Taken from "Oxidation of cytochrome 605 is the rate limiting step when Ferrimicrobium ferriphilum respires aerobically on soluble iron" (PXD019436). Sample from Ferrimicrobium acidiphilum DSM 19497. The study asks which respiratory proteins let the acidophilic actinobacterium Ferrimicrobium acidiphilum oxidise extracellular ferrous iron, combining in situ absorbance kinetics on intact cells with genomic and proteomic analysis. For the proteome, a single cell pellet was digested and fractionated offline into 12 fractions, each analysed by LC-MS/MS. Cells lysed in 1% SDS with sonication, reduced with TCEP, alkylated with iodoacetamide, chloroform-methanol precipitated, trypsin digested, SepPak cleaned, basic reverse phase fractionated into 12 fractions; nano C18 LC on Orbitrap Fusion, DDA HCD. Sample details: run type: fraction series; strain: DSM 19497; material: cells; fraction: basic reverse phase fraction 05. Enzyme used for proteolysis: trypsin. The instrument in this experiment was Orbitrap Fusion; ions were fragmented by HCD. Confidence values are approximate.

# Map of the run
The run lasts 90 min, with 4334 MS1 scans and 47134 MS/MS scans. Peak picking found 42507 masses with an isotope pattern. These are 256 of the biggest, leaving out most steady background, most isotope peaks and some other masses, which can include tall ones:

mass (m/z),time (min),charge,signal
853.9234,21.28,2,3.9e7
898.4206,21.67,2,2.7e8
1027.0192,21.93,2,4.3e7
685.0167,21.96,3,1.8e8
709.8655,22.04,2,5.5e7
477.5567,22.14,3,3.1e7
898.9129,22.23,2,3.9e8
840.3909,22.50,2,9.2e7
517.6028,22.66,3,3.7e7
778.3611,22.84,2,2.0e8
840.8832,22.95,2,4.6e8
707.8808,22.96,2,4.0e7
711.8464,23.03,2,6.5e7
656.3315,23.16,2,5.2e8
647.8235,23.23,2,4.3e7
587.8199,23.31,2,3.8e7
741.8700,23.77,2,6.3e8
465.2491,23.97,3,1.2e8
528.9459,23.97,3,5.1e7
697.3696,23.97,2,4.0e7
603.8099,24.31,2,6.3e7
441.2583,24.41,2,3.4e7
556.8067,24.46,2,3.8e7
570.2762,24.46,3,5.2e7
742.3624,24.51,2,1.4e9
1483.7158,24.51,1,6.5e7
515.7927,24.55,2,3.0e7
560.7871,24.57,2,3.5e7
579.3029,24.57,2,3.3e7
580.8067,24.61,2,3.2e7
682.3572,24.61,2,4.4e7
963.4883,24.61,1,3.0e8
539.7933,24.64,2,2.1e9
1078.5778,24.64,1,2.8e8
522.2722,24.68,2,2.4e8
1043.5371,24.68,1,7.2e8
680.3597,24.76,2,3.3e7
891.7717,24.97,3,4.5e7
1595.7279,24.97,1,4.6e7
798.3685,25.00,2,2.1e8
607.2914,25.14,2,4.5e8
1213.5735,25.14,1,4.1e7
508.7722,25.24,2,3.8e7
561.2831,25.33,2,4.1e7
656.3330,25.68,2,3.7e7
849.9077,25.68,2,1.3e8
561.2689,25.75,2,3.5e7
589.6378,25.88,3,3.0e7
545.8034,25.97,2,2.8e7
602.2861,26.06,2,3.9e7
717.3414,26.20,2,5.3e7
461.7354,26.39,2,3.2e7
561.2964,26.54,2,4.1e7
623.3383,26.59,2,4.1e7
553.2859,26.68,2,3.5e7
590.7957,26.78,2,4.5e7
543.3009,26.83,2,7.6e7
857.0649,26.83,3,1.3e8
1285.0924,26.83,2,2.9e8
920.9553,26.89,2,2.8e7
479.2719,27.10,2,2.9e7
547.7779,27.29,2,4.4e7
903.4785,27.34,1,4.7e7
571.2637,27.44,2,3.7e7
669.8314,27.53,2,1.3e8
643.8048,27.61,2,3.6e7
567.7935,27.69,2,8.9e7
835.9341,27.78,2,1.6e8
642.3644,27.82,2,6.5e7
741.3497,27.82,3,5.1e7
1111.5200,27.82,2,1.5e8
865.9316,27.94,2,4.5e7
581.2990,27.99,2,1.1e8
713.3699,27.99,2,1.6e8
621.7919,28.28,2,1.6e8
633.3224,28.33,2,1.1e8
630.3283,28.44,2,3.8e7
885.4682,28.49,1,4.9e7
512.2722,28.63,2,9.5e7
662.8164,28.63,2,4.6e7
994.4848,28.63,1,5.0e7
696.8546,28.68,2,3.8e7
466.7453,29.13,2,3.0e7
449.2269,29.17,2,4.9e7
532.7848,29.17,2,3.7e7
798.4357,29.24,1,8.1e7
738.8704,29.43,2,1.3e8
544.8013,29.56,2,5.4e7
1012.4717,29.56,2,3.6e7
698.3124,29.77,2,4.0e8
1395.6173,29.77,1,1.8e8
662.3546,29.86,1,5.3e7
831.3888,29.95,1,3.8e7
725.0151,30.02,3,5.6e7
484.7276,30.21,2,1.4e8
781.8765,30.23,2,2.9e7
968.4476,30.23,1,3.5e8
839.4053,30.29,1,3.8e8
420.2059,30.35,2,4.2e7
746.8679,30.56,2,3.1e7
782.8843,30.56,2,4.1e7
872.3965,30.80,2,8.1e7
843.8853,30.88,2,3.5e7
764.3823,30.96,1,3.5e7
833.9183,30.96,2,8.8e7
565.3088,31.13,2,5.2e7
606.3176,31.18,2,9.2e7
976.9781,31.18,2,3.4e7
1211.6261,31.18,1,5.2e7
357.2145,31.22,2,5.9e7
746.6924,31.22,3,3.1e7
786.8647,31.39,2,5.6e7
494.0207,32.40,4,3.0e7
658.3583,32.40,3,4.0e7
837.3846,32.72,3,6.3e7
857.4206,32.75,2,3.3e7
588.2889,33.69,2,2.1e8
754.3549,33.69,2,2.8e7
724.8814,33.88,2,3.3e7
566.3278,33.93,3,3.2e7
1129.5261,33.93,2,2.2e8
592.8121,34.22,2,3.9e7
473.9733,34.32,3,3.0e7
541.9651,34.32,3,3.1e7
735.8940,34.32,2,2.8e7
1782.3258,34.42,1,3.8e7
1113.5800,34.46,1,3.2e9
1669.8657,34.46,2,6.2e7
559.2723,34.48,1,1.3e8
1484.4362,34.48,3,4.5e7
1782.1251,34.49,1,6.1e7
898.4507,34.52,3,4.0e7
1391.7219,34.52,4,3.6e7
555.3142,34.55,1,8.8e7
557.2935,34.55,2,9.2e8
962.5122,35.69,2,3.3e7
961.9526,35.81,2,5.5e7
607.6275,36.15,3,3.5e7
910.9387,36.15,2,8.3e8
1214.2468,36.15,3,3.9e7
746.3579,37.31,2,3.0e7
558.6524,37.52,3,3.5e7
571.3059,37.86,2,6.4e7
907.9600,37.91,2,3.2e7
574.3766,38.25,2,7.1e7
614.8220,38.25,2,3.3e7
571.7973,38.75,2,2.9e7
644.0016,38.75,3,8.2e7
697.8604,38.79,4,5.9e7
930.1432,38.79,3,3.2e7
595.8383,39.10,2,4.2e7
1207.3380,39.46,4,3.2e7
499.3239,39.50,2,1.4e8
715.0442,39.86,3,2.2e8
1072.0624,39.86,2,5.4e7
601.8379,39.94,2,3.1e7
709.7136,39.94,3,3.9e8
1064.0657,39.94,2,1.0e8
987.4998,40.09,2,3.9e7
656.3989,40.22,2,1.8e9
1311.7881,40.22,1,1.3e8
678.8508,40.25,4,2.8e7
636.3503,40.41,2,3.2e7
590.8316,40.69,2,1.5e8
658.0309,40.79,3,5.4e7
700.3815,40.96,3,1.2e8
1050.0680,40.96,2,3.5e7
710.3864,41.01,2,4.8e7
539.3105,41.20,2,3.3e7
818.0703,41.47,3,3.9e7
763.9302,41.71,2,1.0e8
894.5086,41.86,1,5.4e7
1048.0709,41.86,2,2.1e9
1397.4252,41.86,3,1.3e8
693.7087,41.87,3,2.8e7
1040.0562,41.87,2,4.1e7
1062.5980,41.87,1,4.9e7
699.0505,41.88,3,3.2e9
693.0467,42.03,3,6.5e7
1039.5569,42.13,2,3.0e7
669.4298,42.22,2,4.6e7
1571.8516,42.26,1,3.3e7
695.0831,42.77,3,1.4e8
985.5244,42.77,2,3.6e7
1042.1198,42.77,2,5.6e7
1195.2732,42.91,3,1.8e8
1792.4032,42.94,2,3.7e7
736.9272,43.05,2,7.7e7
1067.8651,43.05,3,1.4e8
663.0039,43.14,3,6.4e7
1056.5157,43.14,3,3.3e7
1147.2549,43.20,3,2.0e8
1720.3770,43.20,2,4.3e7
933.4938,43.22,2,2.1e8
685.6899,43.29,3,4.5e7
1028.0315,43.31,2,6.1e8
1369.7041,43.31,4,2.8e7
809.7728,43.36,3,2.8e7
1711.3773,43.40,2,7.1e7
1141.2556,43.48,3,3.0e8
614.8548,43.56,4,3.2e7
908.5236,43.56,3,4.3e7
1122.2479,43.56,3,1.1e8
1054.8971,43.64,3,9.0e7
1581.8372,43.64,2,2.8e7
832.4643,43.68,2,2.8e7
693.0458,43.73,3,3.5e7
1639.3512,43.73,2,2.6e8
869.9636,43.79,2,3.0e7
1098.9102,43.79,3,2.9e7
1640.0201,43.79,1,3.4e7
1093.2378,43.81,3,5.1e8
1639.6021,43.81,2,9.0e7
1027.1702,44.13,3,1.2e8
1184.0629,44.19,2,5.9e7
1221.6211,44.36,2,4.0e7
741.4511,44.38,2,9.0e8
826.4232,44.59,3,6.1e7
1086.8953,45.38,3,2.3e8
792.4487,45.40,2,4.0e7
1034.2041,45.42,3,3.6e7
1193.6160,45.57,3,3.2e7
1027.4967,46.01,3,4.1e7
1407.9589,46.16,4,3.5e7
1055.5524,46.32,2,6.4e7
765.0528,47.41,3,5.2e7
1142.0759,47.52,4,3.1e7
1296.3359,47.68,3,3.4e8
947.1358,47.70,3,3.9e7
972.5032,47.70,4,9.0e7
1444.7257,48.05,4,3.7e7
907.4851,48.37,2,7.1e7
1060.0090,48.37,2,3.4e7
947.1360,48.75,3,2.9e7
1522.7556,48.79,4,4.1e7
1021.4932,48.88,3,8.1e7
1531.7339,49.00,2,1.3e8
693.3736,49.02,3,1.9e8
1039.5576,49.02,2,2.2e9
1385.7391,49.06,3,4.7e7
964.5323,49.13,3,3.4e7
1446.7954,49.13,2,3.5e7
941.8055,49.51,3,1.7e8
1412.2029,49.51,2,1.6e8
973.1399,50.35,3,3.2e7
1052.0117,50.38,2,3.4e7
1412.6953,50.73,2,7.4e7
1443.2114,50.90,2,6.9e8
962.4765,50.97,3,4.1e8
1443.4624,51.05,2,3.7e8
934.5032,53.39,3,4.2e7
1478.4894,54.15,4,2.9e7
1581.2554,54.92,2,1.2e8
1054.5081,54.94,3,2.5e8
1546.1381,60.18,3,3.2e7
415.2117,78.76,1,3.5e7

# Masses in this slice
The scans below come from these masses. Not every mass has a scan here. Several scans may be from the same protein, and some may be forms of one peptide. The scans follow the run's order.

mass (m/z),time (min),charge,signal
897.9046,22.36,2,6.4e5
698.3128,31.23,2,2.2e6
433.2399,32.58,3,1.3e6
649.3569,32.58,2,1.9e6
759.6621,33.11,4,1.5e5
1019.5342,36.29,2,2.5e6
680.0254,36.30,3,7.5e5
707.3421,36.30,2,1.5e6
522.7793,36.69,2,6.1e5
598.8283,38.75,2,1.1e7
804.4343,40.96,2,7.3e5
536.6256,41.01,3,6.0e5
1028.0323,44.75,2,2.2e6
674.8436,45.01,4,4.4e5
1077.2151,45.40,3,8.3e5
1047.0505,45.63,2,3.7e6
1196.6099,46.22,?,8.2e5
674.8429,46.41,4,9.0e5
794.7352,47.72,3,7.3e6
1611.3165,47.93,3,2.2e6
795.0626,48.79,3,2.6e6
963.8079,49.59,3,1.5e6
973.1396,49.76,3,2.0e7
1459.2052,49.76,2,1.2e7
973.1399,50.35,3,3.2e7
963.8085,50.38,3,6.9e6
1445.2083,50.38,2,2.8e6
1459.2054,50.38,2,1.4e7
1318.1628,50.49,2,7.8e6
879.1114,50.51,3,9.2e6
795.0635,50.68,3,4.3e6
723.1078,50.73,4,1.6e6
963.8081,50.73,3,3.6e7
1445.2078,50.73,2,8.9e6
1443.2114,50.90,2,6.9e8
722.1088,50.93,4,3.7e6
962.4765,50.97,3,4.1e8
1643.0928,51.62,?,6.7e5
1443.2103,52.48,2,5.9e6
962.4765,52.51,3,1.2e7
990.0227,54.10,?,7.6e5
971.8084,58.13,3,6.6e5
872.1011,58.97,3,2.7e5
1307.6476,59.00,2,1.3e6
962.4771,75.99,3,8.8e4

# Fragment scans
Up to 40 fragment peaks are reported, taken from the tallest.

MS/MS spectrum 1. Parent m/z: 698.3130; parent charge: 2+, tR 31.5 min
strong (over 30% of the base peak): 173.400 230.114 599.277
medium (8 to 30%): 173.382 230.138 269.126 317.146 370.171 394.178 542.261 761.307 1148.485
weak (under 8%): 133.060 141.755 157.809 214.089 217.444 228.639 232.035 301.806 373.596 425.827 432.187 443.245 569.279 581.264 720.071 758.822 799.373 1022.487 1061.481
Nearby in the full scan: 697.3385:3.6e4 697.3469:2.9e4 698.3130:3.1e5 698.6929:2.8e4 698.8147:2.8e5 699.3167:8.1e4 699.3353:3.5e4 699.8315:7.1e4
Top candidate: GGTAYFAEGPGASPN (probable, 90%)
Source protein: Periplasmic oligopeptide-binding protein (oppA, A0A0D8FXN5)
Identified fragments:
- y1, 133.060
- y2, 230.114
- b4-H2O, 269.126
- y3, 317.146
- y4-H2O, 370.171
- b5-H2O, 432.187
- y6, 542.261
- y7-H2O, 581.264
- y7, 599.277
- y9, 799.373
- b12-H2O, 1061.481
- b13-H2O, 1148.485

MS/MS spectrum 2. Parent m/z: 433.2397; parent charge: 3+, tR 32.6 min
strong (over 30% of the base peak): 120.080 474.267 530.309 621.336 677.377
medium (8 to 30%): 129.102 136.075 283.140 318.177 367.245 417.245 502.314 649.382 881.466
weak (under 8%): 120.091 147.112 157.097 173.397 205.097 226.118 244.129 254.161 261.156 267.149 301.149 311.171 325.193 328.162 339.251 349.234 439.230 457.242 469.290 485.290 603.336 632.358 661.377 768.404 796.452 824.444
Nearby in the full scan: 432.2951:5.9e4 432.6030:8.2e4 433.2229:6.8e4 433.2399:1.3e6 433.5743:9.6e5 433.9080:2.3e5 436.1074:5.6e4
Top candidate: RPLYFFGVGNK (confident, 99%)
Source protein: Periplasmic oligopeptide-binding protein (oppA, A0A0D8FXN5)
Identified fragments:
- Imm-F, 120.080
- y1-H2O, 129.102
- Imm-Y, 136.075
- y1, 147.112
- int GV, 157.097
- int FG, 205.097
- y2-NH3, 244.129
- b2, 254.161
- y2, 261.156
- y3-NH3, 301.149
- y6++, 311.171
- y3, 318.177
- int GVGN, 328.162
- a3, 339.251
- b3-H2O, 349.234
- b3, 367.245
- y4, 417.245
- y5-NH3, 457.242
- y5, 474.267
- a4, 502.314
- b4, 530.309
- y6, 621.336
- a5, 649.382
- b5, 677.377
- y7, 768.404
- a6, 796.452
- b6, 824.444
- b7, 881.466

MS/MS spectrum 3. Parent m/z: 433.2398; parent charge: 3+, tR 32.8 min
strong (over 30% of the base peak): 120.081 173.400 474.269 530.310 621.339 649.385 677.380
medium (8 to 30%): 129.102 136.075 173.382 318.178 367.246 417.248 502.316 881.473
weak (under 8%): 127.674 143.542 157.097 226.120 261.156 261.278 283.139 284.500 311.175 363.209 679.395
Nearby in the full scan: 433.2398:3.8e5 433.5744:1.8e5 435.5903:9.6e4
Same precursor as scan 2 and at about the same time. The peaks in common include that scan's b5, b7, y2, y3, y4, y5, y6 and y6++.
Top candidate: RPLYFFGVGNK (confident, 99%)
Source protein: Periplasmic oligopeptide-binding protein (oppA, A0A0D8FXN5)
Identified fragments:
- Imm-F, 120.081
- y1-H2O, 129.102
- Imm-Y, 136.075
- int GV, 157.097
- y2, 261.156
- y6++, 311.175
- y3, 318.178
- b3, 367.246
- y4, 417.248
- y5, 474.269
- a4, 502.316
- b4, 530.310
- y6, 621.339
- a5, 649.385
- b5, 677.380
- b7, 881.473

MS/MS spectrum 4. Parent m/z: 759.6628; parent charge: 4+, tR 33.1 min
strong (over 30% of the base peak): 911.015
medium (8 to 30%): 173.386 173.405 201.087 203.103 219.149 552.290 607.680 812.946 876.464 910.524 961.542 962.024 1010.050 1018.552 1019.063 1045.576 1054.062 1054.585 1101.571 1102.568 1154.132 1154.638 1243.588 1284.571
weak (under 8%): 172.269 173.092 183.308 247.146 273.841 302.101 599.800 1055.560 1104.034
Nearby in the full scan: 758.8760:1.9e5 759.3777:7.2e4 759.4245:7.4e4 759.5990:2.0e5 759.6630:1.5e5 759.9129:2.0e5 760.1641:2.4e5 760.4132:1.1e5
Top candidate: AELNTSLSLANTPVYSNN[+0.9840]NKTVTITLKK (unlikely, 30%); or AELNTSLSLANTPVYSNNN[+0.9840]KTVTITLKK (unlikely, 25%); or AELNTSLSLANTPVYSN[+0.9840]NNKTVTITLKK (unlikely, 25%)
The peaks do not settle the modification site.
Source protein: Periplasmic oligopeptide-binding protein (oppA, A0A0D8FXN5), if the peptide is right
Identified fragments, assuming the first:
- a2, 173.092
- b2, 201.087
- y16+++, 607.680
- y14++, 812.946
- y16++, 911.015
- y17++, 961.542
- y18-NH3++, 1010.050
- y18++, 1018.552
- y18++ isotope, 1019.063
- y19-NH3++, 1045.576
- y19++, 1054.062
- y21++, 1154.132
- y21++ isotope, 1154.638

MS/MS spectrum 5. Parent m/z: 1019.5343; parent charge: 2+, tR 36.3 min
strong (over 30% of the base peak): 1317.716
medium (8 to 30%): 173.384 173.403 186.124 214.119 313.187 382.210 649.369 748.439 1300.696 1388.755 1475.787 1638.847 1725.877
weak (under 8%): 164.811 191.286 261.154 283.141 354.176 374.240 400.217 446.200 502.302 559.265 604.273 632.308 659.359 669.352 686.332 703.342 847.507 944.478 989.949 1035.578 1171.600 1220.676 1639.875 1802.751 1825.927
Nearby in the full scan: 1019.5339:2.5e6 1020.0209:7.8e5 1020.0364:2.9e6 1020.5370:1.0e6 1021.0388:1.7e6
Top candidate: NVVSYSAPNASTVVFQLNK (confident, 99%)
Source protein: Periplasmic oligopeptide-binding protein (oppA, A0A0D8FXN5)
Identified fragments:
- a2, 186.124
- b2, 214.119
- y2, 261.154
- int APN, 283.141
- b3, 313.187
- int APNA, 354.176
- y3, 374.240
- b4-H2O, 382.210
- b4, 400.217
- y4, 502.302
- b6-H2O, 632.308
- y5, 649.369
- y12++, 659.359
- b7-H2O, 703.342
- y6, 748.439
- y7, 847.507
- y9, 1035.578
- y11, 1220.676
- y12-NH3, 1300.696
- y12, 1317.716
- y13, 1388.755
- y14, 1475.787
- y15, 1638.847
- y16, 1725.877

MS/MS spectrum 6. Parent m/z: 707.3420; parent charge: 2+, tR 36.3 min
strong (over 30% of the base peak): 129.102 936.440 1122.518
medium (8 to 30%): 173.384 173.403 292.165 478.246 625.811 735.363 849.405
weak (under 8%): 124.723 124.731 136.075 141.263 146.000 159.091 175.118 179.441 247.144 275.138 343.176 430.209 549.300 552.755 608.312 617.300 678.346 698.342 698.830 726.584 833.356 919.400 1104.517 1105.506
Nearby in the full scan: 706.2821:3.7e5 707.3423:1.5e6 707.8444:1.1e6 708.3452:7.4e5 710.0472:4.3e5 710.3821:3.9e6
Top candidate: YKWSNGESVTSR (confident, 99%)
Source protein: Periplasmic oligopeptide-binding protein (oppA, A0A0D8FXN5)
Identified fragments:
- Imm-Y, 136.075
- Imm-W, 159.091
- y1, 175.118
- b2-NH3, 275.138
- b2, 292.165
- b3, 478.246
- y5, 549.300
- y10-H2O++, 552.755
- y11-NH3++, 617.300
- y11++, 625.811
- y6, 678.346
- prec-H2O++, 698.342
- prec-NH3++, 698.830
- y7, 735.363
- y8, 849.405
- y9, 936.440
- y10-H2O, 1104.517
- y10, 1122.518

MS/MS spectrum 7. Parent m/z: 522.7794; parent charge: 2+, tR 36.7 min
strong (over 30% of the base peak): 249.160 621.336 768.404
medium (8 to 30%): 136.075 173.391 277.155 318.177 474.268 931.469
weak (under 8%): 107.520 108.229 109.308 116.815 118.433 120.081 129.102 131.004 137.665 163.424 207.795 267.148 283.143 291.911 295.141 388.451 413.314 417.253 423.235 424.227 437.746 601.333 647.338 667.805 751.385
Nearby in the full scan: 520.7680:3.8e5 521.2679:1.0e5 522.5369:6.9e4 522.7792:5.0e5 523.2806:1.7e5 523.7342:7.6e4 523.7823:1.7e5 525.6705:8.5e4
Compared with scan 2, the neutral mass is about 253.15 Da lighter. Shared peaks include scan 2's y3, y5, y6 and y7. Shifted by that mass: that scan's b4 to 277.155 (b2 here), b5 to 424.227 (b3 here).
Top candidate: LYFFGVGNK (confident, 99%)
Source protein: Periplasmic oligopeptide-binding protein (oppA, A0A0D8FXN5)
Identified fragments:
- Imm-F, 120.081
- y1-H2O, 129.102
- Imm-Y, 136.075
- a2, 249.160
- b2, 277.155
- y3, 318.177
- b3, 424.227
- y5, 474.268
- y6, 621.336
- y7-NH3, 751.385
- y7, 768.404
- y8, 931.469

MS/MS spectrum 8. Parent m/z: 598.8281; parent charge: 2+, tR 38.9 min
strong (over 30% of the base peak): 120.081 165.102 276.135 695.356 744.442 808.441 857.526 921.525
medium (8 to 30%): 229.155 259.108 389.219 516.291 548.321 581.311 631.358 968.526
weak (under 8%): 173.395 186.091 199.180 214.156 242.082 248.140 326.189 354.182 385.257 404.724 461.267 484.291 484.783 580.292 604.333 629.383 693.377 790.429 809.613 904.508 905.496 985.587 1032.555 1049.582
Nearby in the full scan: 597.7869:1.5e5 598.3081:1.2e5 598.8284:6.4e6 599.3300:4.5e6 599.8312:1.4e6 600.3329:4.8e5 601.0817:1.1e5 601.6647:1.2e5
Top candidate: FQILM[+15.9949]YRPL (confident, 99%)
Source protein: Periplasmic oligopeptide-binding protein (oppA, A0A0D8FXN5)
Identified fragments:
- Imm-F, 120.081
- y2, 229.155
- a2, 248.140
- b2-NH3, 259.108
- b2, 276.135
- y3, 385.257
- b3, 389.219
- y6++, 404.724
- y7++, 461.267
- b4-H2O, 484.291
- y4, 548.321
- int LM[+15.9949]YR, 580.292
- y5-CH4SO, 631.358
- y5, 695.356
- y6-CH4SO, 744.442
- y6, 808.441
- y7-CH4SO, 857.526
- b7-CH4SO, 904.508
- y7, 921.525
- y8-CH4SO, 985.587
- y8-NH3, 1032.555
- y8, 1049.582

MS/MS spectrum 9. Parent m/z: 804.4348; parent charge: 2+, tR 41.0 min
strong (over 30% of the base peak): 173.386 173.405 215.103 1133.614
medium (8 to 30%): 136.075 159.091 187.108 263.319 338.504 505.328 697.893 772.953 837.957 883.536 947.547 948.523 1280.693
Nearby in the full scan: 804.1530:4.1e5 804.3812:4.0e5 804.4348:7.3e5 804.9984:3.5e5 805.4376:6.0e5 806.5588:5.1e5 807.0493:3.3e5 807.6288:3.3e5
Top candidate: DVIFWM[+15.9949]NLLKANK (probable, 90%)
Source protein: Periplasmic oligopeptide-binding protein (oppA, A0A0D8FXN5)
Identified fragments:
- Imm-W, 159.091
- a2, 187.108
- b2, 215.103
- y8-CH4SO, 883.536
- y8, 947.547
- y9, 1133.614
- y10, 1280.693

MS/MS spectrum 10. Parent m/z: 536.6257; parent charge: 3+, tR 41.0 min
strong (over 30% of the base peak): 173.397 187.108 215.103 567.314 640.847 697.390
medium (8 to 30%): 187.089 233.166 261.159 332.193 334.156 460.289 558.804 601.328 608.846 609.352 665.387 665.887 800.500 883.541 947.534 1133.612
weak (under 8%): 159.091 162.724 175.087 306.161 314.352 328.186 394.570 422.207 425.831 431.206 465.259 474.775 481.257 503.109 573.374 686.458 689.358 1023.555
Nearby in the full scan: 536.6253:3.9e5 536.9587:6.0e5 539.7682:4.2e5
The same neutral mass as scan 9, in a different charge state and at about the same time. The peaks in common include scan 9's b2, y8 and y9.
Top candidate: DVIFWM[+15.9949]NLLKANK (confident, 99%)
Source protein: Periplasmic oligopeptide-binding protein (oppA, A0A0D8FXN5)
Identified fragments:
- Imm-W, 159.091
- a2, 187.108
- b2, 215.103
- y2, 261.159
- int FW-CO, 306.161
- b3, 328.186
- y3, 332.193
- int FW, 334.156
- y4, 460.289
- y11+++, 465.259
- y9-NH3++, 558.804
- y9++, 567.314
- y5, 573.374
- y10-CH4SO++, 608.846
- y10-CH4SO++ isotope, 609.352
- y10++, 640.847
- y11-CH4SO++, 665.387
- y6, 686.458
- y11++, 697.390
- y7, 800.500
- y8-CH4SO, 883.541
- y8, 947.534
- y9, 1133.612

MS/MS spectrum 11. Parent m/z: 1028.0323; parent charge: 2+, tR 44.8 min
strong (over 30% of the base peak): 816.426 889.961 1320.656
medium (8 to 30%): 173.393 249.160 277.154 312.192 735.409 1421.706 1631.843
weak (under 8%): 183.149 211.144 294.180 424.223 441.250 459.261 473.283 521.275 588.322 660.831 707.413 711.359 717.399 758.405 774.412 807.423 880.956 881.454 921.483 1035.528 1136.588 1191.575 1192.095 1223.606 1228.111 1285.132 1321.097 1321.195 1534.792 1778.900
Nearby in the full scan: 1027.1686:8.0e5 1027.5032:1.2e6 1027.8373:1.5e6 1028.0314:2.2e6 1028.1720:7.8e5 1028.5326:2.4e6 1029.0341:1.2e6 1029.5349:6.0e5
Top candidate: YIFPLTPSTNFSVDNLAR (confident, 99%)
Source protein: Periplasmic oligopeptide-binding protein (oppA, A0A0D8FXN5)
Identified fragments:
- int PL-CO, 183.149
- int PL, 211.144
- a2, 249.160
- b2, 277.154
- int PLT-H2O, 294.180
- int PLT, 312.192
- b3, 424.223
- int FPLT, 459.261
- y4, 473.283
- b4, 521.275
- y12++, 660.831
- a6, 707.413
- y13++, 711.359
- b6-H2O, 717.399
- b6, 735.409
- y7, 774.412
- y15-H2O++, 807.423
- y15++, 816.426
- y16-H2O++, 880.956
- y16-NH3++, 881.454
- y16++, 889.961
- y8, 921.483
- y9, 1035.528
- y11, 1223.606
- y12, 1320.656
- y13, 1421.706
- y14, 1534.792
- y15, 1631.843
- y16, 1778.900

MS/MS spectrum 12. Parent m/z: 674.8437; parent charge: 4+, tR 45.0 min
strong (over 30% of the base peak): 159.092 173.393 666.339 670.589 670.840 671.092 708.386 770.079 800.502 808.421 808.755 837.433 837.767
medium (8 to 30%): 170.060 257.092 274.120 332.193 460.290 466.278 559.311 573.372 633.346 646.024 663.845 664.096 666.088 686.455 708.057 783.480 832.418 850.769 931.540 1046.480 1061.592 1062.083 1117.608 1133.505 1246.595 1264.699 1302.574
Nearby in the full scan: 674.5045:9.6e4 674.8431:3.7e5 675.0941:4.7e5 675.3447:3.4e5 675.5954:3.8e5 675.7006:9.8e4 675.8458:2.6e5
Compared with scan 10, the neutral mass is about 1088.49 Da heavier. Shared peaks include scan 10's y3, y4, y5, y6 and y7.
Top candidate: WSN[+0.9840]GESVTSRDVIFWMNLLKANK (likely, 80%)
Source protein: Periplasmic oligopeptide-binding protein (oppA, A0A0D8FXN5), if the peptide is right
Identified fragments:
- Imm-W, 159.092
- b2, 274.120
- y3, 332.193
- y4, 460.290
- y8++, 466.278
- y9++, 559.311
- y5, 573.372
- y16+++, 646.024
- prec-NH3++++, 670.589
- prec-NH3++++ isotope, 670.840
- prec-NH3++++ 2nd isotope, 671.092
- y6, 686.455
- y18+++, 708.057
- y18+++ isotope, 708.386
- y20+++, 770.079
- y7-NH3, 783.480
- y7, 800.502
- y21+++, 808.421
- y21+++ isotope, 808.755
- y22+++, 837.433
- y22+++ isotope, 837.767
- b22+++, 850.769
- y8, 931.540
- y18++, 1061.592
- y9, 1117.608
- y10, 1264.699
- b12-NH3, 1302.574

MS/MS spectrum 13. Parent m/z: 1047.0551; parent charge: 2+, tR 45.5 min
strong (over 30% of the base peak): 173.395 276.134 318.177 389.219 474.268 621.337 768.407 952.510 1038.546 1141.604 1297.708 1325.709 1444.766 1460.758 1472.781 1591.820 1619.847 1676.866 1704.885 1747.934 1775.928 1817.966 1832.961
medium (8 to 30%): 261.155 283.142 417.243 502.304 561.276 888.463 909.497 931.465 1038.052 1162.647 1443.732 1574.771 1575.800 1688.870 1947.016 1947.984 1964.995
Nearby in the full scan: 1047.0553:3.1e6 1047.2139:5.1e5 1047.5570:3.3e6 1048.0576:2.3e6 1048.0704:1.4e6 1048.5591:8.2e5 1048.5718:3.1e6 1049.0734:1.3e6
Compared with scan 3, this peptide measures about 795.40 Da heavier. Recurring here: that scan's y2, y3, y4, y5 and y6. Moved by the same mass: scan 3's b3 to 1162.647 (b9 here), b4 to 1325.709 (b10 here), b5 to 1472.781 (b11 here), b7 to 1676.866 (b13 here).
Top candidate: FQILMYRPLYFFGVGNK (confident, 99%)
Source protein: Periplasmic oligopeptide-binding protein (oppA, A0A0D8FXN5)
Identified fragments:
- y2, 261.155
- b2, 276.134
- y3, 318.177
- b3, 389.219
- y4, 417.243
- y5, 474.268
- b4, 502.304
- y6, 621.337
- y7, 768.407
- b14++, 888.463
- y15++, 909.497
- y8, 931.465
- b7, 952.510
- prec-H2O++, 1038.052
- prec-NH3++, 1038.546
- y10, 1141.604
- b9, 1162.647
- y11, 1297.708
- b10, 1325.709
- y12-NH3, 1443.732
- y12, 1460.758
- b11, 1472.781
- y13-NH3, 1574.771
- y13, 1591.820
- b12, 1619.847
- b13, 1676.866
- y14, 1704.885
- a14, 1747.934
- b14, 1775.928
- y15, 1817.966
- b15, 1832.961
- b16, 1947.016

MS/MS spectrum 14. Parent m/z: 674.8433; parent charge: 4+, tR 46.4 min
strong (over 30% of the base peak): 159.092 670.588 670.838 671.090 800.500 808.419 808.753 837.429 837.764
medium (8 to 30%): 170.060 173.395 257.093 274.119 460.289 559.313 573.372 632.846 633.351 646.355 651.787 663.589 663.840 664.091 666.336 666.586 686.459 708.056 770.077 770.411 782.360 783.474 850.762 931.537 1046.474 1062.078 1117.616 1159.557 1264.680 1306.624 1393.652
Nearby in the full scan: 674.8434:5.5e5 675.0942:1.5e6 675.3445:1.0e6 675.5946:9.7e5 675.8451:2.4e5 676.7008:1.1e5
Against scan 10, the neutral mass is about 1088.49 Da heavier. Shared peaks include scan 10's y4, y5, y6 and y7.
Top candidate: WSN[+0.9840]GESVTSRDVIFWMNLLKANK (likely, 70%)
Source protein: Periplasmic oligopeptide-binding protein (oppA, A0A0D8FXN5), if the peptide is right
Identified fragments:
- Imm-W, 159.092
- b2, 274.119
- y4, 460.289
- y9++, 559.313
- y5, 573.372
- y10++, 632.846
- y10++ isotope, 633.351
- b12-NH3++, 651.787
- prec-NH3++++, 670.588
- prec-NH3++++ isotope, 670.838
- prec-NH3++++ 2nd isotope, 671.090
- y6, 686.459
- y18+++, 708.056
- y20+++, 770.077
- y20+++ isotope, 770.411
- y7-NH3, 783.474
- y7, 800.500
- y21+++, 808.419
- y21+++ isotope, 808.753
- y22+++, 837.429
- y22+++ isotope, 837.764
- b22+++, 850.762
- y8, 931.537
- y9, 1117.616
- y10, 1264.680

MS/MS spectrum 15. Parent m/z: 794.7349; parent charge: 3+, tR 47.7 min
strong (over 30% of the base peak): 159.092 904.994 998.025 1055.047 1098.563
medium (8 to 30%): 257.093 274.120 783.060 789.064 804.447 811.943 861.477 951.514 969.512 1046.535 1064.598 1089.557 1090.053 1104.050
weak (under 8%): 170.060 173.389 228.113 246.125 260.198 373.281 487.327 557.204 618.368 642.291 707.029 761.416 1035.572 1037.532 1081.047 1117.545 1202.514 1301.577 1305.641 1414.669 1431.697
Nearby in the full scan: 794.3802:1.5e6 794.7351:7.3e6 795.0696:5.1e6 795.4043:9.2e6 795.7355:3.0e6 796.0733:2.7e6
Top candidate: WSNGESVTSRDVIFWMNLLK (confident, 99%)
Source protein: Periplasmic oligopeptide-binding protein (oppA, A0A0D8FXN5)
Identified fragments:
- Imm-W, 159.092
- a2, 246.125
- y2, 260.198
- b2, 274.120
- y3, 373.281
- y4, 487.327
- b5-NH3, 557.204
- y5, 618.368
- y12++, 761.416
- prec-NH3+++, 789.064
- y6, 804.447
- y13++, 811.943
- y14++, 861.477
- y15++, 904.994
- y7, 951.514
- y16++, 969.512
- y17++, 998.025
- y18-NH3++, 1046.535
- y18++, 1055.047
- y8, 1064.598
- y19-H2O++, 1089.557
- y19-NH3++, 1090.053
- y19++, 1098.563
- b11-NH3, 1202.514
- b12-NH3, 1301.577
- b13-NH3, 1414.669
- b13, 1431.697

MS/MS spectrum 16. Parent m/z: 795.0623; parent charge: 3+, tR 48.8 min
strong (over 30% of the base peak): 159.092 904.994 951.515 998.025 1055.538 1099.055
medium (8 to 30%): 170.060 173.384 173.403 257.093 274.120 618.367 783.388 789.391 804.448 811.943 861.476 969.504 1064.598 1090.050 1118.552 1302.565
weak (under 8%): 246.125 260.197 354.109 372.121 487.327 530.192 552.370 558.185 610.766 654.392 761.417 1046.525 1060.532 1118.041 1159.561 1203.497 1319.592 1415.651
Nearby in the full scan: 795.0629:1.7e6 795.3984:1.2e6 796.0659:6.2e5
Compared with scan 15, the neutral mass is about 0.98 Da heavier. Shared peaks include that scan's y6, y7, y8, y12++, y13++, y14++, y15++ and y17++. Shifted by that mass, divided by the ion's charge: scan 15's y18++ to 1055.538, y19++ to 1099.055.
Top candidate: WSN[+0.9840]GESVTSRDVIFWMNLLK (confident, 99%)
Source protein: Periplasmic oligopeptide-binding protein (oppA, A0A0D8FXN5)
Identified fragments:
- Imm-W, 159.092
- a2, 246.125
- y2, 260.197
- b2, 274.120
- b3-NH3, 372.121
- y4, 487.327
- b5-NH3, 558.185
- b11++, 610.766
- y5, 618.367
- y12++, 761.417
- prec-NH3+++, 789.391
- y6, 804.448
- y13++, 811.943
- y14++, 861.476
- y15++, 904.994
- y7, 951.515
- y17++, 998.025
- y18-H2O++, 1046.525
- y18++, 1055.538
- y8, 1064.598
- y19-H2O++, 1090.050
- y19++, 1099.055
- b11-NH3, 1203.497
- b12-NH3, 1302.565
- b12, 1319.592
- b13-NH3, 1415.651

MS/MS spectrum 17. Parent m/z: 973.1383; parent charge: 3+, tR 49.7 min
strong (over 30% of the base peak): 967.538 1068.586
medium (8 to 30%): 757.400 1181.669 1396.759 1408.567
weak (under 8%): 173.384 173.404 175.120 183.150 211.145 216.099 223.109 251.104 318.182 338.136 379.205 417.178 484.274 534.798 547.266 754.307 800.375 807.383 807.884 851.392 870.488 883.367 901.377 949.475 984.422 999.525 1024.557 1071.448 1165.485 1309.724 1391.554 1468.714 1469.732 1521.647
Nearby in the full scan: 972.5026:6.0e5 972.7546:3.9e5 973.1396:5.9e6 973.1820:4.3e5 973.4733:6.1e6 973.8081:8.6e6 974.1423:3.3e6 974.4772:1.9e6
Top candidate: SYSPTW[+31.9898]FTYNELSQITPLPIAWDR (probable, 85%)
Source protein: Periplasmic oligopeptide-binding protein (oppA, A0A0D8FXN5)
Identified fragments:
- y1, 175.120
- int PL-CO, 183.150
- int PL, 211.145
- int SQ, 216.099
- a2, 223.109
- b2, 251.104
- b3, 338.136
- y6++, 379.205
- b4-H2O, 417.178
- y8++, 484.274
- y9++, 534.798
- y4, 547.266
- b6, 754.307
- y6, 757.400
- y7, 870.488
- b7-H2O, 883.367
- b7, 901.377
- y8, 967.538
- b8-H2O, 984.422
- y9, 1068.586
- b9, 1165.485
- y10, 1181.669
- y11, 1309.724
- b11-NH3, 1391.554
- y12, 1396.759
- b11, 1408.567
- b12, 1521.647

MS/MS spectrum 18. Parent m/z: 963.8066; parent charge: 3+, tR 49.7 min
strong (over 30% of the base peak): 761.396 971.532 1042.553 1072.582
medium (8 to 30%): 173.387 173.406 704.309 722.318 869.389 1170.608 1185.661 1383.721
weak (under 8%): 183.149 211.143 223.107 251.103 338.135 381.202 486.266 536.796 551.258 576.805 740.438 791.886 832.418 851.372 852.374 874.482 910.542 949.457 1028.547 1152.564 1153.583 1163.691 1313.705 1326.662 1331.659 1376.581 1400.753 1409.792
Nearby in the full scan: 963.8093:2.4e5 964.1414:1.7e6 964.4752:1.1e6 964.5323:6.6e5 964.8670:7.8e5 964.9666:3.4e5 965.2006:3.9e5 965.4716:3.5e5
Top candidate: SYSPTWFTYNELSQITPLPIAW[+3.9949]DR (probable, 85%)
Source protein: Periplasmic oligopeptide-binding protein (oppA, A0A0D8FXN5)
Identified fragments:
- int PL-CO, 183.149
- int PL, 211.143
- a2, 223.107
- b2, 251.103
- b3, 338.135
- y6++, 381.202
- y8++, 486.266
- y9++, 536.796
- y4, 551.258
- b6-H2O, 704.309
- b6, 722.318
- y6, 761.396
- b7-H2O, 851.372
- b7-H2O isotope, 852.374
- b7, 869.389
- y7, 874.482
- y8, 971.532
- y9, 1072.582
- y10, 1185.661
- b11, 1376.581
- y12-NH3, 1383.721
- y12, 1400.753

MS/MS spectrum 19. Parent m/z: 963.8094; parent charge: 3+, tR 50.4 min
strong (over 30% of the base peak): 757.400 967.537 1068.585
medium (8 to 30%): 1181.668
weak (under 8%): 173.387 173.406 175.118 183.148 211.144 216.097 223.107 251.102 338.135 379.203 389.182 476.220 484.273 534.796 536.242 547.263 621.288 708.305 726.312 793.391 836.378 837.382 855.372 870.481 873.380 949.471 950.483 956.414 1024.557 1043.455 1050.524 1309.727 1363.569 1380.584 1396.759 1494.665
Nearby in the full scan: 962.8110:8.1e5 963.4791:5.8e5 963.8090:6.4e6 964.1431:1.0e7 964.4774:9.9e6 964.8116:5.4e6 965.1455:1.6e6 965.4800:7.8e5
Against scan 17, this peptide measures about 27.99 Da lighter. Recurring here: that scan's y7, y8, y8++, y9, y9++, y10, y11 and y12. Moved by the same mass: that scan's b6 to 726.312, b7 to 873.380, b11 to 1380.584.
Top candidate: SYSPTW[+3.9949]FTYNELSQITPLPIAWDR (probable, 90%)
Source protein: Periplasmic oligopeptide-binding protein (oppA, A0A0D8FXN5)
Identified fragments:
- y1, 175.118
- int PL-CO, 183.148
- int PL, 211.144
- int SQ, 216.097
- a2, 223.107
- b2, 251.102
- b3, 338.135
- y6++, 379.203
- int PTW[+3.9949], 389.182
- y3, 476.220
- y8++, 484.273
- y9++, 534.796
- y4, 547.263
- b6-H2O, 708.305
- b6, 726.312
- y6, 757.400
- b7-H2O, 855.372
- y7, 870.481
- b7, 873.380
- b8-H2O, 956.414
- y8, 967.537
- y9, 1068.585
- y10, 1181.668
- y11, 1309.727
- b11, 1380.584
- y12, 1396.759

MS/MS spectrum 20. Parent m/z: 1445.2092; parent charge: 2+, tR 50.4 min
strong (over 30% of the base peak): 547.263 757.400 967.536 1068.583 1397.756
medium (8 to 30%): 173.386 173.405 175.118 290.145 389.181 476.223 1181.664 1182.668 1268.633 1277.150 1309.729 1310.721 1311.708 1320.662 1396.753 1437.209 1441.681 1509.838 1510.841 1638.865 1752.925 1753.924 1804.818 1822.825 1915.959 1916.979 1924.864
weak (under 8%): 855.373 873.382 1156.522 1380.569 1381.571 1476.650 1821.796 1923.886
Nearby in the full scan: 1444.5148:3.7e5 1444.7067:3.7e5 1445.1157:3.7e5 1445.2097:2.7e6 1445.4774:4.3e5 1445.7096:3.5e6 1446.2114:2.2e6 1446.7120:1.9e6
The same neutral mass as scan 19, in a different charge state and at about the same time. Recurring here: scan 19's y3, y4, y6, y8, y9, y10, y11 and y12.
Top candidate: SYSPTW[+3.9949]FTYNELSQITPLPIAWDR (likely, 80%)
Source protein: Periplasmic oligopeptide-binding protein (oppA, A0A0D8FXN5), if the peptide is right
Identified fragments:
- y1, 175.118
- y2, 290.145
- int PTW[+3.9949], 389.181
- y3, 476.223
- y4, 547.263
- y6, 757.400
- b7-H2O, 855.373
- b7, 873.382
- y8, 967.536
- y9, 1068.583
- y10, 1181.664
- y10 isotope, 1182.668
- y11, 1309.729
- b11, 1380.569
- b11 isotope, 1381.571
- y12, 1396.753
- y12 isotope, 1397.756
- b12-NH3, 1476.650
- y13, 1509.838
- y13 isotope, 1510.841
- y14, 1638.865
- y15, 1752.925
- y15 isotope, 1753.924
- b15-NH3, 1804.818
- y16, 1915.959

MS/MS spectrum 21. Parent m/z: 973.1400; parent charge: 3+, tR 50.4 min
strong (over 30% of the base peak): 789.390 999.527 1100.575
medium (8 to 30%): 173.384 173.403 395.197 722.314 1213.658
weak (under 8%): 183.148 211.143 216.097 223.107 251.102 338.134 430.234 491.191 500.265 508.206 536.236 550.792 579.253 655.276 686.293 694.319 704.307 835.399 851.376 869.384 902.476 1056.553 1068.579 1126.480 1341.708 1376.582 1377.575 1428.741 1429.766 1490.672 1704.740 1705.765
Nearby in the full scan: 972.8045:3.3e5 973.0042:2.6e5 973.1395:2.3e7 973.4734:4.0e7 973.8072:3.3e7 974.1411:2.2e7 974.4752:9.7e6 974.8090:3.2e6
Relative to scan 18, this peptide measures about 28.00 Da heavier. Recurring here: that scan's b2, b3, b6, b7 and b11. Shifted by that mass, divided by the ion's charge: that scan's y4 to 579.253, y6 to 789.390, y6++ to 395.197, y7 to 902.476, y8 to 999.527.
Top candidate: SYSPTWFTYNELSQITPLPIAW[+31.9898]DR (probable, 85%)
Source protein: Periplasmic oligopeptide-binding protein (oppA, A0A0D8FXN5)
Identified fragments:
- int PL-CO, 183.148
- int PL, 211.143
- int SQ, 216.097
- a2, 223.107
- b2, 251.102
- b3, 338.134
- y6++, 395.197
- y3-NH3, 491.191
- y8++, 500.265
- int TYNE, 508.206
- b5, 536.236
- y9++, 550.792
- y4, 579.253
- a6, 694.319
- b6-H2O, 704.307
- b6, 722.314
- y6, 789.390
- b7-H2O, 851.376
- b7, 869.384
- y7, 902.476
- y8, 999.527
- y9, 1100.575
- y10, 1213.658
- y11, 1341.708
- b11, 1376.582
- b11 isotope, 1377.575
- y12, 1428.741
- b14, 1704.740

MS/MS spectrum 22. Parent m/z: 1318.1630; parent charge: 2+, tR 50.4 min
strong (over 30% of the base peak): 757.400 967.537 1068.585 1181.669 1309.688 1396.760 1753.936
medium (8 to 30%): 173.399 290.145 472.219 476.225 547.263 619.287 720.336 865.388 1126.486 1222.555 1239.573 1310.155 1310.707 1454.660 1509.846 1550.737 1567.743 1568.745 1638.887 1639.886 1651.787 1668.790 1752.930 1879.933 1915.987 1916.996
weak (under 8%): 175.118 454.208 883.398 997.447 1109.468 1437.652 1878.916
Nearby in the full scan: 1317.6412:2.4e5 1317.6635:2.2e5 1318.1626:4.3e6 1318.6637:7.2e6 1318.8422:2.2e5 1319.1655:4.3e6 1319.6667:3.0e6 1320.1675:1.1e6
Compared with scan 19, this peptide measures about 254.09 Da lighter. The peaks in common include scan 19's y1, y3, y4, y6, y8, y9, y10 and y12. Shifted by that mass: that scan's b6 to 472.219 (b4 here), b7 to 619.287 (b5 here), b11 to 1126.486 (b9 here).
Top candidate: SPTWFTYNELSQITPLPIAWDR (confident, 98%)
Source protein: Periplasmic oligopeptide-binding protein (oppA, A0A0D8FXN5)
Identified fragments:
- y1, 175.118
- y2, 290.145
- b4-H2O, 454.208
- b4, 472.219
- y3, 476.225
- y4, 547.263
- b5, 619.287
- b6, 720.336
- y6, 757.400
- b7-H2O, 865.388
- b7, 883.398
- y8, 967.537
- b8, 997.447
- y9, 1068.585
- b9-NH3, 1109.468
- b9, 1126.486
- y10, 1181.669
- b10, 1239.573
- y12, 1396.760
- b12, 1454.660
- y13, 1509.846
- b13, 1567.743
- b13 isotope, 1568.745
- y14, 1638.887
- y14 isotope, 1639.886
- b14, 1668.790
- y15, 1752.930
- y15 isotope, 1753.936
- b16, 1878.916
- b16 isotope, 1879.933
- y16, 1915.987
- y16 isotope, 1916.996

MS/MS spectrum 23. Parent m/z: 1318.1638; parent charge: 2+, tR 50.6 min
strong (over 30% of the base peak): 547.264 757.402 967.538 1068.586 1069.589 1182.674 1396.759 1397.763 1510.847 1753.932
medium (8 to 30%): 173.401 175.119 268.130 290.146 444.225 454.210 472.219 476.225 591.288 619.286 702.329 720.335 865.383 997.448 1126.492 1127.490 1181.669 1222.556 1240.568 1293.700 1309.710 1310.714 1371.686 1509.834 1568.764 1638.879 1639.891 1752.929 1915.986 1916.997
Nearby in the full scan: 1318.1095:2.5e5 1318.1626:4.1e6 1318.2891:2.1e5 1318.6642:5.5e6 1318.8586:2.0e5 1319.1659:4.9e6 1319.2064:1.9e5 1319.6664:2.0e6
The same precursor as scan 22 and at about the same time. Recurring here: that scan's y8, y9, y10, y12, y13, y14, y15 and y16.
Top candidate: SPTWFTYNELSQITPLPIAWDR (confident, 99%)
Source protein: Periplasmic oligopeptide-binding protein (oppA, A0A0D8FXN5)
Identified fragments:
- y1, 175.119
- b3-H2O, 268.130
- y2, 290.146
- a4, 444.225
- b4-H2O, 454.210
- b4, 472.219
- y3, 476.225
- y4, 547.264
- b5, 619.286
- b6-H2O, 702.329
- b6, 720.335
- y6, 757.402
- b7-H2O, 865.383
- y8, 967.538
- b8, 997.448
- y9, 1068.586
- y9 isotope, 1069.589
- b9, 1126.492
- b9 isotope, 1127.490
- y10, 1181.669
- y10 isotope, 1182.674
- b10-NH3, 1222.556
- y12, 1396.759
- y12 isotope, 1397.763
- y13, 1509.834
- y14, 1638.879
- y15, 1752.929
- y16, 1915.986

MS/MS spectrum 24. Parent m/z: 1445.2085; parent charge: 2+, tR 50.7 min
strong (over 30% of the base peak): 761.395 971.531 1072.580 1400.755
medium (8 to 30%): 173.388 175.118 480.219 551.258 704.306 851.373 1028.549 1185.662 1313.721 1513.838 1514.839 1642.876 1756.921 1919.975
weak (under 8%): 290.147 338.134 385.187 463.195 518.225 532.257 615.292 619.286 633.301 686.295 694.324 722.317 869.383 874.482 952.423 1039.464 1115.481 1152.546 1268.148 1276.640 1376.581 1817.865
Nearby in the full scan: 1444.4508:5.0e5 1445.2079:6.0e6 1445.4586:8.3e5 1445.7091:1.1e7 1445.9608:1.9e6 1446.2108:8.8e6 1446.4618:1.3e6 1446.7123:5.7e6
The same neutral mass as scan 18, at another charge. Recurring here: that scan's b11, y4, y6, y7, y8, y9, y10 and y12.
Top candidate: SYSPTWFTYNELSQITPLPIAW[+3.9949]DR (probable, 90%)
Source protein: Periplasmic oligopeptide-binding protein (oppA, A0A0D8FXN5)
Identified fragments:
- y1, 175.118
- y2, 290.147
- b3, 338.134
- int PTW, 385.187
- y3-NH3, 463.195
- y3, 480.219
- b5-H2O, 518.225
- int PTWF, 532.257
- y4, 551.258
- int PTWFT, 633.301
- a6, 694.324
- b6-H2O, 704.306
- b6, 722.317
- y6, 761.395
- b7-H2O, 851.373
- b7, 869.383
- y7, 874.482
- b8-H2O, 952.423
- y8, 971.531
- y9, 1072.580
- b9-H2O, 1115.481
- y10, 1185.662
- y21++, 1276.640
- y11, 1313.721
- b11, 1376.581
- y12, 1400.755
- y13, 1513.838
- y13 isotope, 1514.839
- y14, 1642.876
- y15, 1756.921
- y16, 1919.975

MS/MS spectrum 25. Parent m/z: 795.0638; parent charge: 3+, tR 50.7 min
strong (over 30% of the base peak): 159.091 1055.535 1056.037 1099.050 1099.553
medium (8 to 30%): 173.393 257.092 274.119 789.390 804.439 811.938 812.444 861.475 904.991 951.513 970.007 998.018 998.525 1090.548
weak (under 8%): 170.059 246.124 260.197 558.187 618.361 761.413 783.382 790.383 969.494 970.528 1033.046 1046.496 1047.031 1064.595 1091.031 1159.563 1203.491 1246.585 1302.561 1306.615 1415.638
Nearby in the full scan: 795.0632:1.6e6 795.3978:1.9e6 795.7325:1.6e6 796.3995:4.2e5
The same precursor as scan 16, but 2 min later. The peaks in common include scan 16's y8, y12++, y13++, y14++, y15++, y17++, y18++ and y19++.
Top candidate: WSN[+0.9840]GESVTSRDVIFWMNLLK (probable, 95%)
Source protein: Periplasmic oligopeptide-binding protein (oppA, A0A0D8FXN5)
Identified fragments:
- Imm-W, 159.091
- a2, 246.124
- y2, 260.197
- b2, 274.119
- b5-NH3, 558.187
- y5, 618.361
- y12++, 761.413
- prec-NH3+++, 789.390
- b14++, 790.383
- y6, 804.439
- y13++, 811.938
- y13++ isotope, 812.444
- y14++, 861.475
- y15++, 904.991
- y7, 951.513
- y17++, 998.018
- y17++ isotope, 998.525
- y18-NH3++, 1047.031
- y18++, 1055.535
- y18++ isotope, 1056.037
- y8, 1064.595
- y19-NH3++, 1090.548
- y19++, 1099.050
- y19++ isotope, 1099.553
- b11-NH3, 1203.491
- b12-NH3, 1302.561
- b13-NH3, 1415.638

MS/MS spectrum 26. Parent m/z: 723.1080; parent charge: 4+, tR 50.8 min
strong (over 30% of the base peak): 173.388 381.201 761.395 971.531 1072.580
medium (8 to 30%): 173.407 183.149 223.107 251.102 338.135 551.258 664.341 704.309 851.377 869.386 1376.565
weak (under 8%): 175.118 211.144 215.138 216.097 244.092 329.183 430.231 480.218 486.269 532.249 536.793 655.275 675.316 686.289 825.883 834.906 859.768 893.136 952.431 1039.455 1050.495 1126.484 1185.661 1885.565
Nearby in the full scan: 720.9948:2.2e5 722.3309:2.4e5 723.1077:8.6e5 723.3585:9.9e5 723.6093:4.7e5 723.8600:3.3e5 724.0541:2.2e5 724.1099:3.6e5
The same neutral mass as scan 24, at another charge and at about the same time. Shared peaks include that scan's b7, y1, y3, y4, y6, y8, y9 and y10.
Top candidate: SYSPTWFTYNELSQITPLPIAW[+3.9949]DR (probable, 85%)
Source protein: Periplasmic oligopeptide-binding protein (oppA, A0A0D8FXN5)
Identified fragments:
- y1, 175.118
- int PL-CO, 183.149
- int PL, 211.144
- int IT, 215.138
- int SQ, 216.097
- a2, 223.107
- int NE, 244.092
- b2, 251.102
- int LSQ, 329.183
- b3, 338.135
- y6++, 381.201
- int SQIT, 430.231
- y3, 480.218
- y8++, 486.269
- y9++, 536.793
- y4, 551.258
- y5, 664.341
- b6-H2O, 704.309
- y6, 761.395
- b7-H2O, 851.377
- b7, 869.386
- y8, 971.531
- y9, 1072.580
- y10, 1185.661

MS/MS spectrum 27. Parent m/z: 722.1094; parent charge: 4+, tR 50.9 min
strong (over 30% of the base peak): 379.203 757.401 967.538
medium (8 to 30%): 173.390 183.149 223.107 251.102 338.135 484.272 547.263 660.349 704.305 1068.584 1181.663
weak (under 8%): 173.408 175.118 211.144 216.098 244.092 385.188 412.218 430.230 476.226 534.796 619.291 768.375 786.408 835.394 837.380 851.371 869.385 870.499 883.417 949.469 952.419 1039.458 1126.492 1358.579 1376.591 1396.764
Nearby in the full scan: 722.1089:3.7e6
Relative to scan 18, the neutral mass is about 3.99 Da lighter. Recurring here: scan 18's b2, b3, b7 and b11. Moved by the same mass, divided by the ion's charge: scan 18's y4 to 547.263, y6 to 757.401, y6++ to 379.203, y8 to 967.538, y8++ to 484.272.
Top candidate: SYSPTWFTYNELSQITPLPIAWDR (confident, 99%)
Source protein: Periplasmic oligopeptide-binding protein (oppA, A0A0D8FXN5)
Identified fragments:
- y1, 175.118
- int PL-CO, 183.149
- int PL, 211.144
- int SQ, 216.098
- a2, 223.107
- int NE, 244.092
- b2, 251.102
- b3, 338.135
- y6++, 379.203
- int PTW, 385.188
- int SQIT, 430.230
- y3, 476.226
- y8++, 484.272
- y9++, 534.796
- y4, 547.263
- y5, 660.349
- b6-H2O, 704.305
- y6, 757.401
- b7-H2O, 851.371
- b7, 869.385
- b8-H2O, 952.419
- y8, 967.538
- y9, 1068.584
- y10, 1181.663
- b11-H2O, 1358.579
- b11, 1376.591
- y12, 1396.764

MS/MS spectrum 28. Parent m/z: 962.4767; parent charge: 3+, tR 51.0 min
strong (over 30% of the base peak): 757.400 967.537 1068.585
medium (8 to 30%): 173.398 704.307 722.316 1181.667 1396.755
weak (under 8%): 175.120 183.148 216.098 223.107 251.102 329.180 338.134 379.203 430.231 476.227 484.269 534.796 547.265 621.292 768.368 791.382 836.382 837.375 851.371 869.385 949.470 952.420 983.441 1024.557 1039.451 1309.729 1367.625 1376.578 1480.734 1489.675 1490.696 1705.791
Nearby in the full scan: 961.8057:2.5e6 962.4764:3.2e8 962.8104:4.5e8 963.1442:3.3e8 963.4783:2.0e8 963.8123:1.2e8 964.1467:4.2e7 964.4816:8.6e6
Same neutral mass as scan 27, in a different charge state and at about the same time. Recurring here: that scan's y6, y6++, y8, y8++, y9, y9++, y10 and y12.
Top candidate: SYSPTWFTYNELSQITPLPIAWDR (confident, 99%)
Source protein: Periplasmic oligopeptide-binding protein (oppA, A0A0D8FXN5)
Identified fragments:
- y1, 175.120
- int SQ, 216.098
- a2, 223.107
- b2, 251.102
- int LSQ, 329.180
- b3, 338.134
- y6++, 379.203
- int SQIT, 430.231
- y3, 476.227
- y8++, 484.269
- y9++, 534.796
- y4, 547.265
- b6-H2O, 704.307
- b6, 722.316
- y6, 757.400
- b7-H2O, 851.371
- b7, 869.385
- b8-H2O, 952.420
- y8, 967.537
- y9, 1068.585
- y10, 1181.667
- y11, 1309.729
- b11, 1376.578
- y12, 1396.755
- b12, 1489.675

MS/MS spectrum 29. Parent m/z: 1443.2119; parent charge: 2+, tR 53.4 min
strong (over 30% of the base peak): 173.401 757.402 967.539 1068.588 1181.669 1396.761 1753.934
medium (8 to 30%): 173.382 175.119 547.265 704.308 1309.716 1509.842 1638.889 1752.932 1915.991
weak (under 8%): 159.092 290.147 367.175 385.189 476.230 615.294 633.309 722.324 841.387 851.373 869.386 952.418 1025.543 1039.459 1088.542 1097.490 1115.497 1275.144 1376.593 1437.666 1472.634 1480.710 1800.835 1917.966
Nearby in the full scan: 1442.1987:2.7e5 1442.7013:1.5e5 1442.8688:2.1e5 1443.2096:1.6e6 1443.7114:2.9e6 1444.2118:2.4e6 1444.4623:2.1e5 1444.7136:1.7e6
The same neutral mass as scan 27, at another charge, but 2 min later. Shared peaks include that scan's y1, y3, y4, y6, y8, y9, y10 and y12.
Top candidate: SYSPTWFTYNELSQITPLPIAWDR (confident, 99%)
Source protein: Periplasmic oligopeptide-binding protein (oppA, A0A0D8FXN5)
Identified fragments:
- Imm-W, 159.092
- y1, 175.119
- y2, 290.147
- int PTW-H2O, 367.175
- int PTW, 385.189
- y3, 476.230
- y4, 547.265
- int PTWFT, 633.309
- b6-H2O, 704.308
- y6, 757.402
- a7, 841.387
- b7-H2O, 851.373
- b7, 869.386
- b8-H2O, 952.418
- y8, 967.539
- y9, 1068.588
- y10, 1181.669
- b11, 1376.593
- y12, 1396.761
- b12-NH3, 1472.634
- y13, 1509.842
- y14, 1638.889
- y15, 1752.932
- y15 isotope, 1753.934
- y16, 1915.991

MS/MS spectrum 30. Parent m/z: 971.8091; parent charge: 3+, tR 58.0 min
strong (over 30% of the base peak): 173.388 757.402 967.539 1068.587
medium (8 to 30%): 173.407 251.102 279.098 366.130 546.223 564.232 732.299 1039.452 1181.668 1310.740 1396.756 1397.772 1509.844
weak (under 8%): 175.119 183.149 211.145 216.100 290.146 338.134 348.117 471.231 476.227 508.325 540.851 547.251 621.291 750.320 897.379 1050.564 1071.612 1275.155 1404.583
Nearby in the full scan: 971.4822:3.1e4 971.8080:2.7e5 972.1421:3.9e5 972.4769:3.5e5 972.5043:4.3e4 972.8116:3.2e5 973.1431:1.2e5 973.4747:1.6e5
Compared with scan 29, this peptide measures about 28.00 Da heavier. The peaks in common include scan 29's y2, y3, y6, y8, y9, y10, y12 and y13. Shifted by that mass: that scan's b7 to 897.379, b11 to 1404.583.
Top candidate: [+27.9949]-SYSPTWFTYNELSQITPLPIAWDR (probable, 90%)
Source protein: Periplasmic oligopeptide-binding protein (oppA, A0A0D8FXN5)
Identified fragments:
- y1, 175.119
- int PL-CO, 183.149
- int PL, 211.145
- int SQ, 216.100
- a2, 251.102
- b2, 279.098
- y2, 290.146
- a3, 338.134
- b3-H2O, 348.117
- b3, 366.130
- y3, 476.227
- b5-H2O, 546.223
- b5, 564.232
- b6-H2O, 732.299
- b6, 750.320
- y6, 757.402
- b7, 897.379
- y8, 967.539
- y9-H2O, 1050.564
- y9, 1068.587
- y10, 1181.668
- y12, 1396.756
- b11, 1404.583
- y13, 1509.844

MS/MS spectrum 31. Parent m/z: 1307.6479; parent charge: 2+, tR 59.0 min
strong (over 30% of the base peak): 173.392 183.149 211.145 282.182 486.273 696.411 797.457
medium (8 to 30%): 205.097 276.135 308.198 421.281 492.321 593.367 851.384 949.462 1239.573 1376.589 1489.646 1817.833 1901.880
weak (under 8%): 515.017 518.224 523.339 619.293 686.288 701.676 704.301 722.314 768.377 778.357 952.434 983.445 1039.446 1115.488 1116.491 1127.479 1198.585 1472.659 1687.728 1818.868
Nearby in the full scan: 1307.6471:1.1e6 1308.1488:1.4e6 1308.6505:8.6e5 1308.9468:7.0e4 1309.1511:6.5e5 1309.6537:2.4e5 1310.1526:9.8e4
Compared with scan 28, this peptide measures about 271.13 Da lighter. Recurring here: that scan's b6 and b11. Moved by the same mass: that scan's y3 to 205.097 (y1 here), y4 to 276.135 (y2 here), y6 to 486.273 (y4 here), y8 to 696.411 (y6 here), y9 to 797.457 (y7 here).
Top candidate: SYSPTWFTYNELSQITPLPIAW (probable, 90%)
Source protein: Periplasmic oligopeptide-binding protein (oppA, A0A0D8FXN5)
Identified fragments:
- int PL-CO, 183.149
- y1, 205.097
- int PL, 211.145
- y2, 276.135
- int PIA, 282.182
- int PLP, 308.198
- int PLPI, 421.281
- y4, 486.273
- int PLPIA, 492.321
- b5-H2O, 518.224
- y6, 696.411
- b6-H2O, 704.301
- b6, 722.314
- y7, 797.457
- b7-H2O, 851.384
- b8-H2O, 952.434
- b9-H2O, 1115.488
- b9-H2O isotope, 1116.491
- b11, 1376.589
- b14-NH3, 1687.728
- b15, 1817.833
- b16-NH3, 1901.880

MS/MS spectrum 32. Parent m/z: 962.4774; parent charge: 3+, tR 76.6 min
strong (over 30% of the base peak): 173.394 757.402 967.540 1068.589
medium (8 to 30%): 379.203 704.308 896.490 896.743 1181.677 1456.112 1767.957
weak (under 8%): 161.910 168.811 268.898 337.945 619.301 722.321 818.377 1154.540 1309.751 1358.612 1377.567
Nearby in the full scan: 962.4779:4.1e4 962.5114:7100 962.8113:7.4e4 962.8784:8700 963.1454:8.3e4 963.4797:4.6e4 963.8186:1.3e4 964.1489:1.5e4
Same neutral mass as scan 29, at another charge, but 23 min later. Recurring here: scan 29's y6, y8, y9 and y10.
Top candidate: SYSPTWFTYNELSQITPLPIAWDR (probable, 90%)
Source protein: Periplasmic oligopeptide-binding protein (oppA, A0A0D8FXN5)
Identified fragments:
- y6++, 379.203
- b6-H2O, 704.308
- b6, 722.321
- y6, 757.402
- y8, 967.540
- y9, 1068.589
- y10, 1181.677
- y11, 1309.751

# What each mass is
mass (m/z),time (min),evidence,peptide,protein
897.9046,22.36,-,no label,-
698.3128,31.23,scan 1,GGTAYFAEGPGASPN,oppA
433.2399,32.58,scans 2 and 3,RPLYFFGVGNK,oppA
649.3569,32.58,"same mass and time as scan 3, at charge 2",RPLYFFGVGNK,oppA
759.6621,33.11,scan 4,AELNTSLSLANTPVYSNN[+0.9840]NKTVTITLKK (only a guess),"oppA, if the peptide is right"
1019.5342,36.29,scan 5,NVVSYSAPNASTVVFQLNK,oppA
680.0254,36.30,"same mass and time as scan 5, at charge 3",NVVSYSAPNASTVVFQLNK,oppA
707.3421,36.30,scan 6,YKWSNGESVTSR,oppA
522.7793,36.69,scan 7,LYFFGVGNK,oppA
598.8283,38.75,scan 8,FQILM[+15.9949]YRPL,oppA
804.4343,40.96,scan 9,DVIFWM[+15.9949]NLLKANK,oppA
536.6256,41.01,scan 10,DVIFWM[+15.9949]NLLKANK,oppA
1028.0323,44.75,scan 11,YIFPLTPSTNFSVDNLAR,oppA
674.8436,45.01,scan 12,WSN[+0.9840]GESVTSRDVIFWMNLLKANK (uncertain),"oppA, if the peptide is right"
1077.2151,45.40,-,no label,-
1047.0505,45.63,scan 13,FQILMYRPLYFFGVGNK,oppA
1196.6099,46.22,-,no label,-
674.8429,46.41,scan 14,WSN[+0.9840]GESVTSRDVIFWMNLLKANK (uncertain),"oppA, if the peptide is right"
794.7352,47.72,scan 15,WSNGESVTSRDVIFWMNLLK,oppA
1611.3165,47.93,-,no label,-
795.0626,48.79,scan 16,WSN[+0.9840]GESVTSRDVIFWMNLLK,oppA
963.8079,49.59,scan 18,SYSPTWFTYNELSQITPLPIAW[+3.9949]DR,oppA
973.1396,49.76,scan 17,SYSPTW[+31.9898]FTYNELSQITPLPIAWDR,oppA
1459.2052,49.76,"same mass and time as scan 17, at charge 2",SYSPTW[+31.9898]FTYNELSQITPLPIAWDR,oppA
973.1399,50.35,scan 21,SYSPTWFTYNELSQITPLPIAW[+31.9898]DR,oppA
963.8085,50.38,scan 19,SYSPTW[+3.9949]FTYNELSQITPLPIAWDR,oppA
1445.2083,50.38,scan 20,SYSPTW[+3.9949]FTYNELSQITPLPIAWDR (uncertain),"oppA, if the peptide is right"
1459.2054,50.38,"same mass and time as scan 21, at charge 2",SYSPTWFTYNELSQITPLPIAW[+31.9898]DR,oppA
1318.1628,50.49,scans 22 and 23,SPTWFTYNELSQITPLPIAWDR,oppA
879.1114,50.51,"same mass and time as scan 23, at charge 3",SPTWFTYNELSQITPLPIAWDR,oppA
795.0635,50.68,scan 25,WSN[+0.9840]GESVTSRDVIFWMNLLK,oppA
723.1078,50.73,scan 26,SYSPTWFTYNELSQITPLPIAW[+3.9949]DR,oppA
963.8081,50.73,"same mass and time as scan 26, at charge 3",SYSPTWFTYNELSQITPLPIAW[+3.9949]DR,oppA
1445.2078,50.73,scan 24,SYSPTWFTYNELSQITPLPIAW[+3.9949]DR,oppA
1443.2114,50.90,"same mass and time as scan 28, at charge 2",SYSPTWFTYNELSQITPLPIAWDR,oppA
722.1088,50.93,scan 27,SYSPTWFTYNELSQITPLPIAWDR,oppA
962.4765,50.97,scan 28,SYSPTWFTYNELSQITPLPIAWDR,oppA
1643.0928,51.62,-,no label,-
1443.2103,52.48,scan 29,SYSPTWFTYNELSQITPLPIAWDR,oppA
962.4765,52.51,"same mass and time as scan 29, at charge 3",SYSPTWFTYNELSQITPLPIAWDR,oppA
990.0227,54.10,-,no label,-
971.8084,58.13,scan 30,[+27.9949]-SYSPTWFTYNELSQITPLPIAWDR,oppA
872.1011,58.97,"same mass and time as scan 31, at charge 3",SYSPTWFTYNELSQITPLPIAW,oppA
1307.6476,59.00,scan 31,SYSPTWFTYNELSQITPLPIAW,oppA
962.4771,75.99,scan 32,SYSPTWFTYNELSQITPLPIAWDR,oppA

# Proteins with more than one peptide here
- Scans 1, 2, 3, 5, 6, 7, 8, 9, 10, 11, 13, 15, 16, 17, 18, 19, 21, 22, 23, 24, 25, 26, 27, 28, 29, 30, 31 and 32: 13 peptides of Periplasmic oligopeptide-binding protein (oppA, A0A0D8FXN5). These scans cover residues 56-105, 134-158 and 172-214 of its 626 residues. Scans 4, 12, 14 and 20 may belong here too.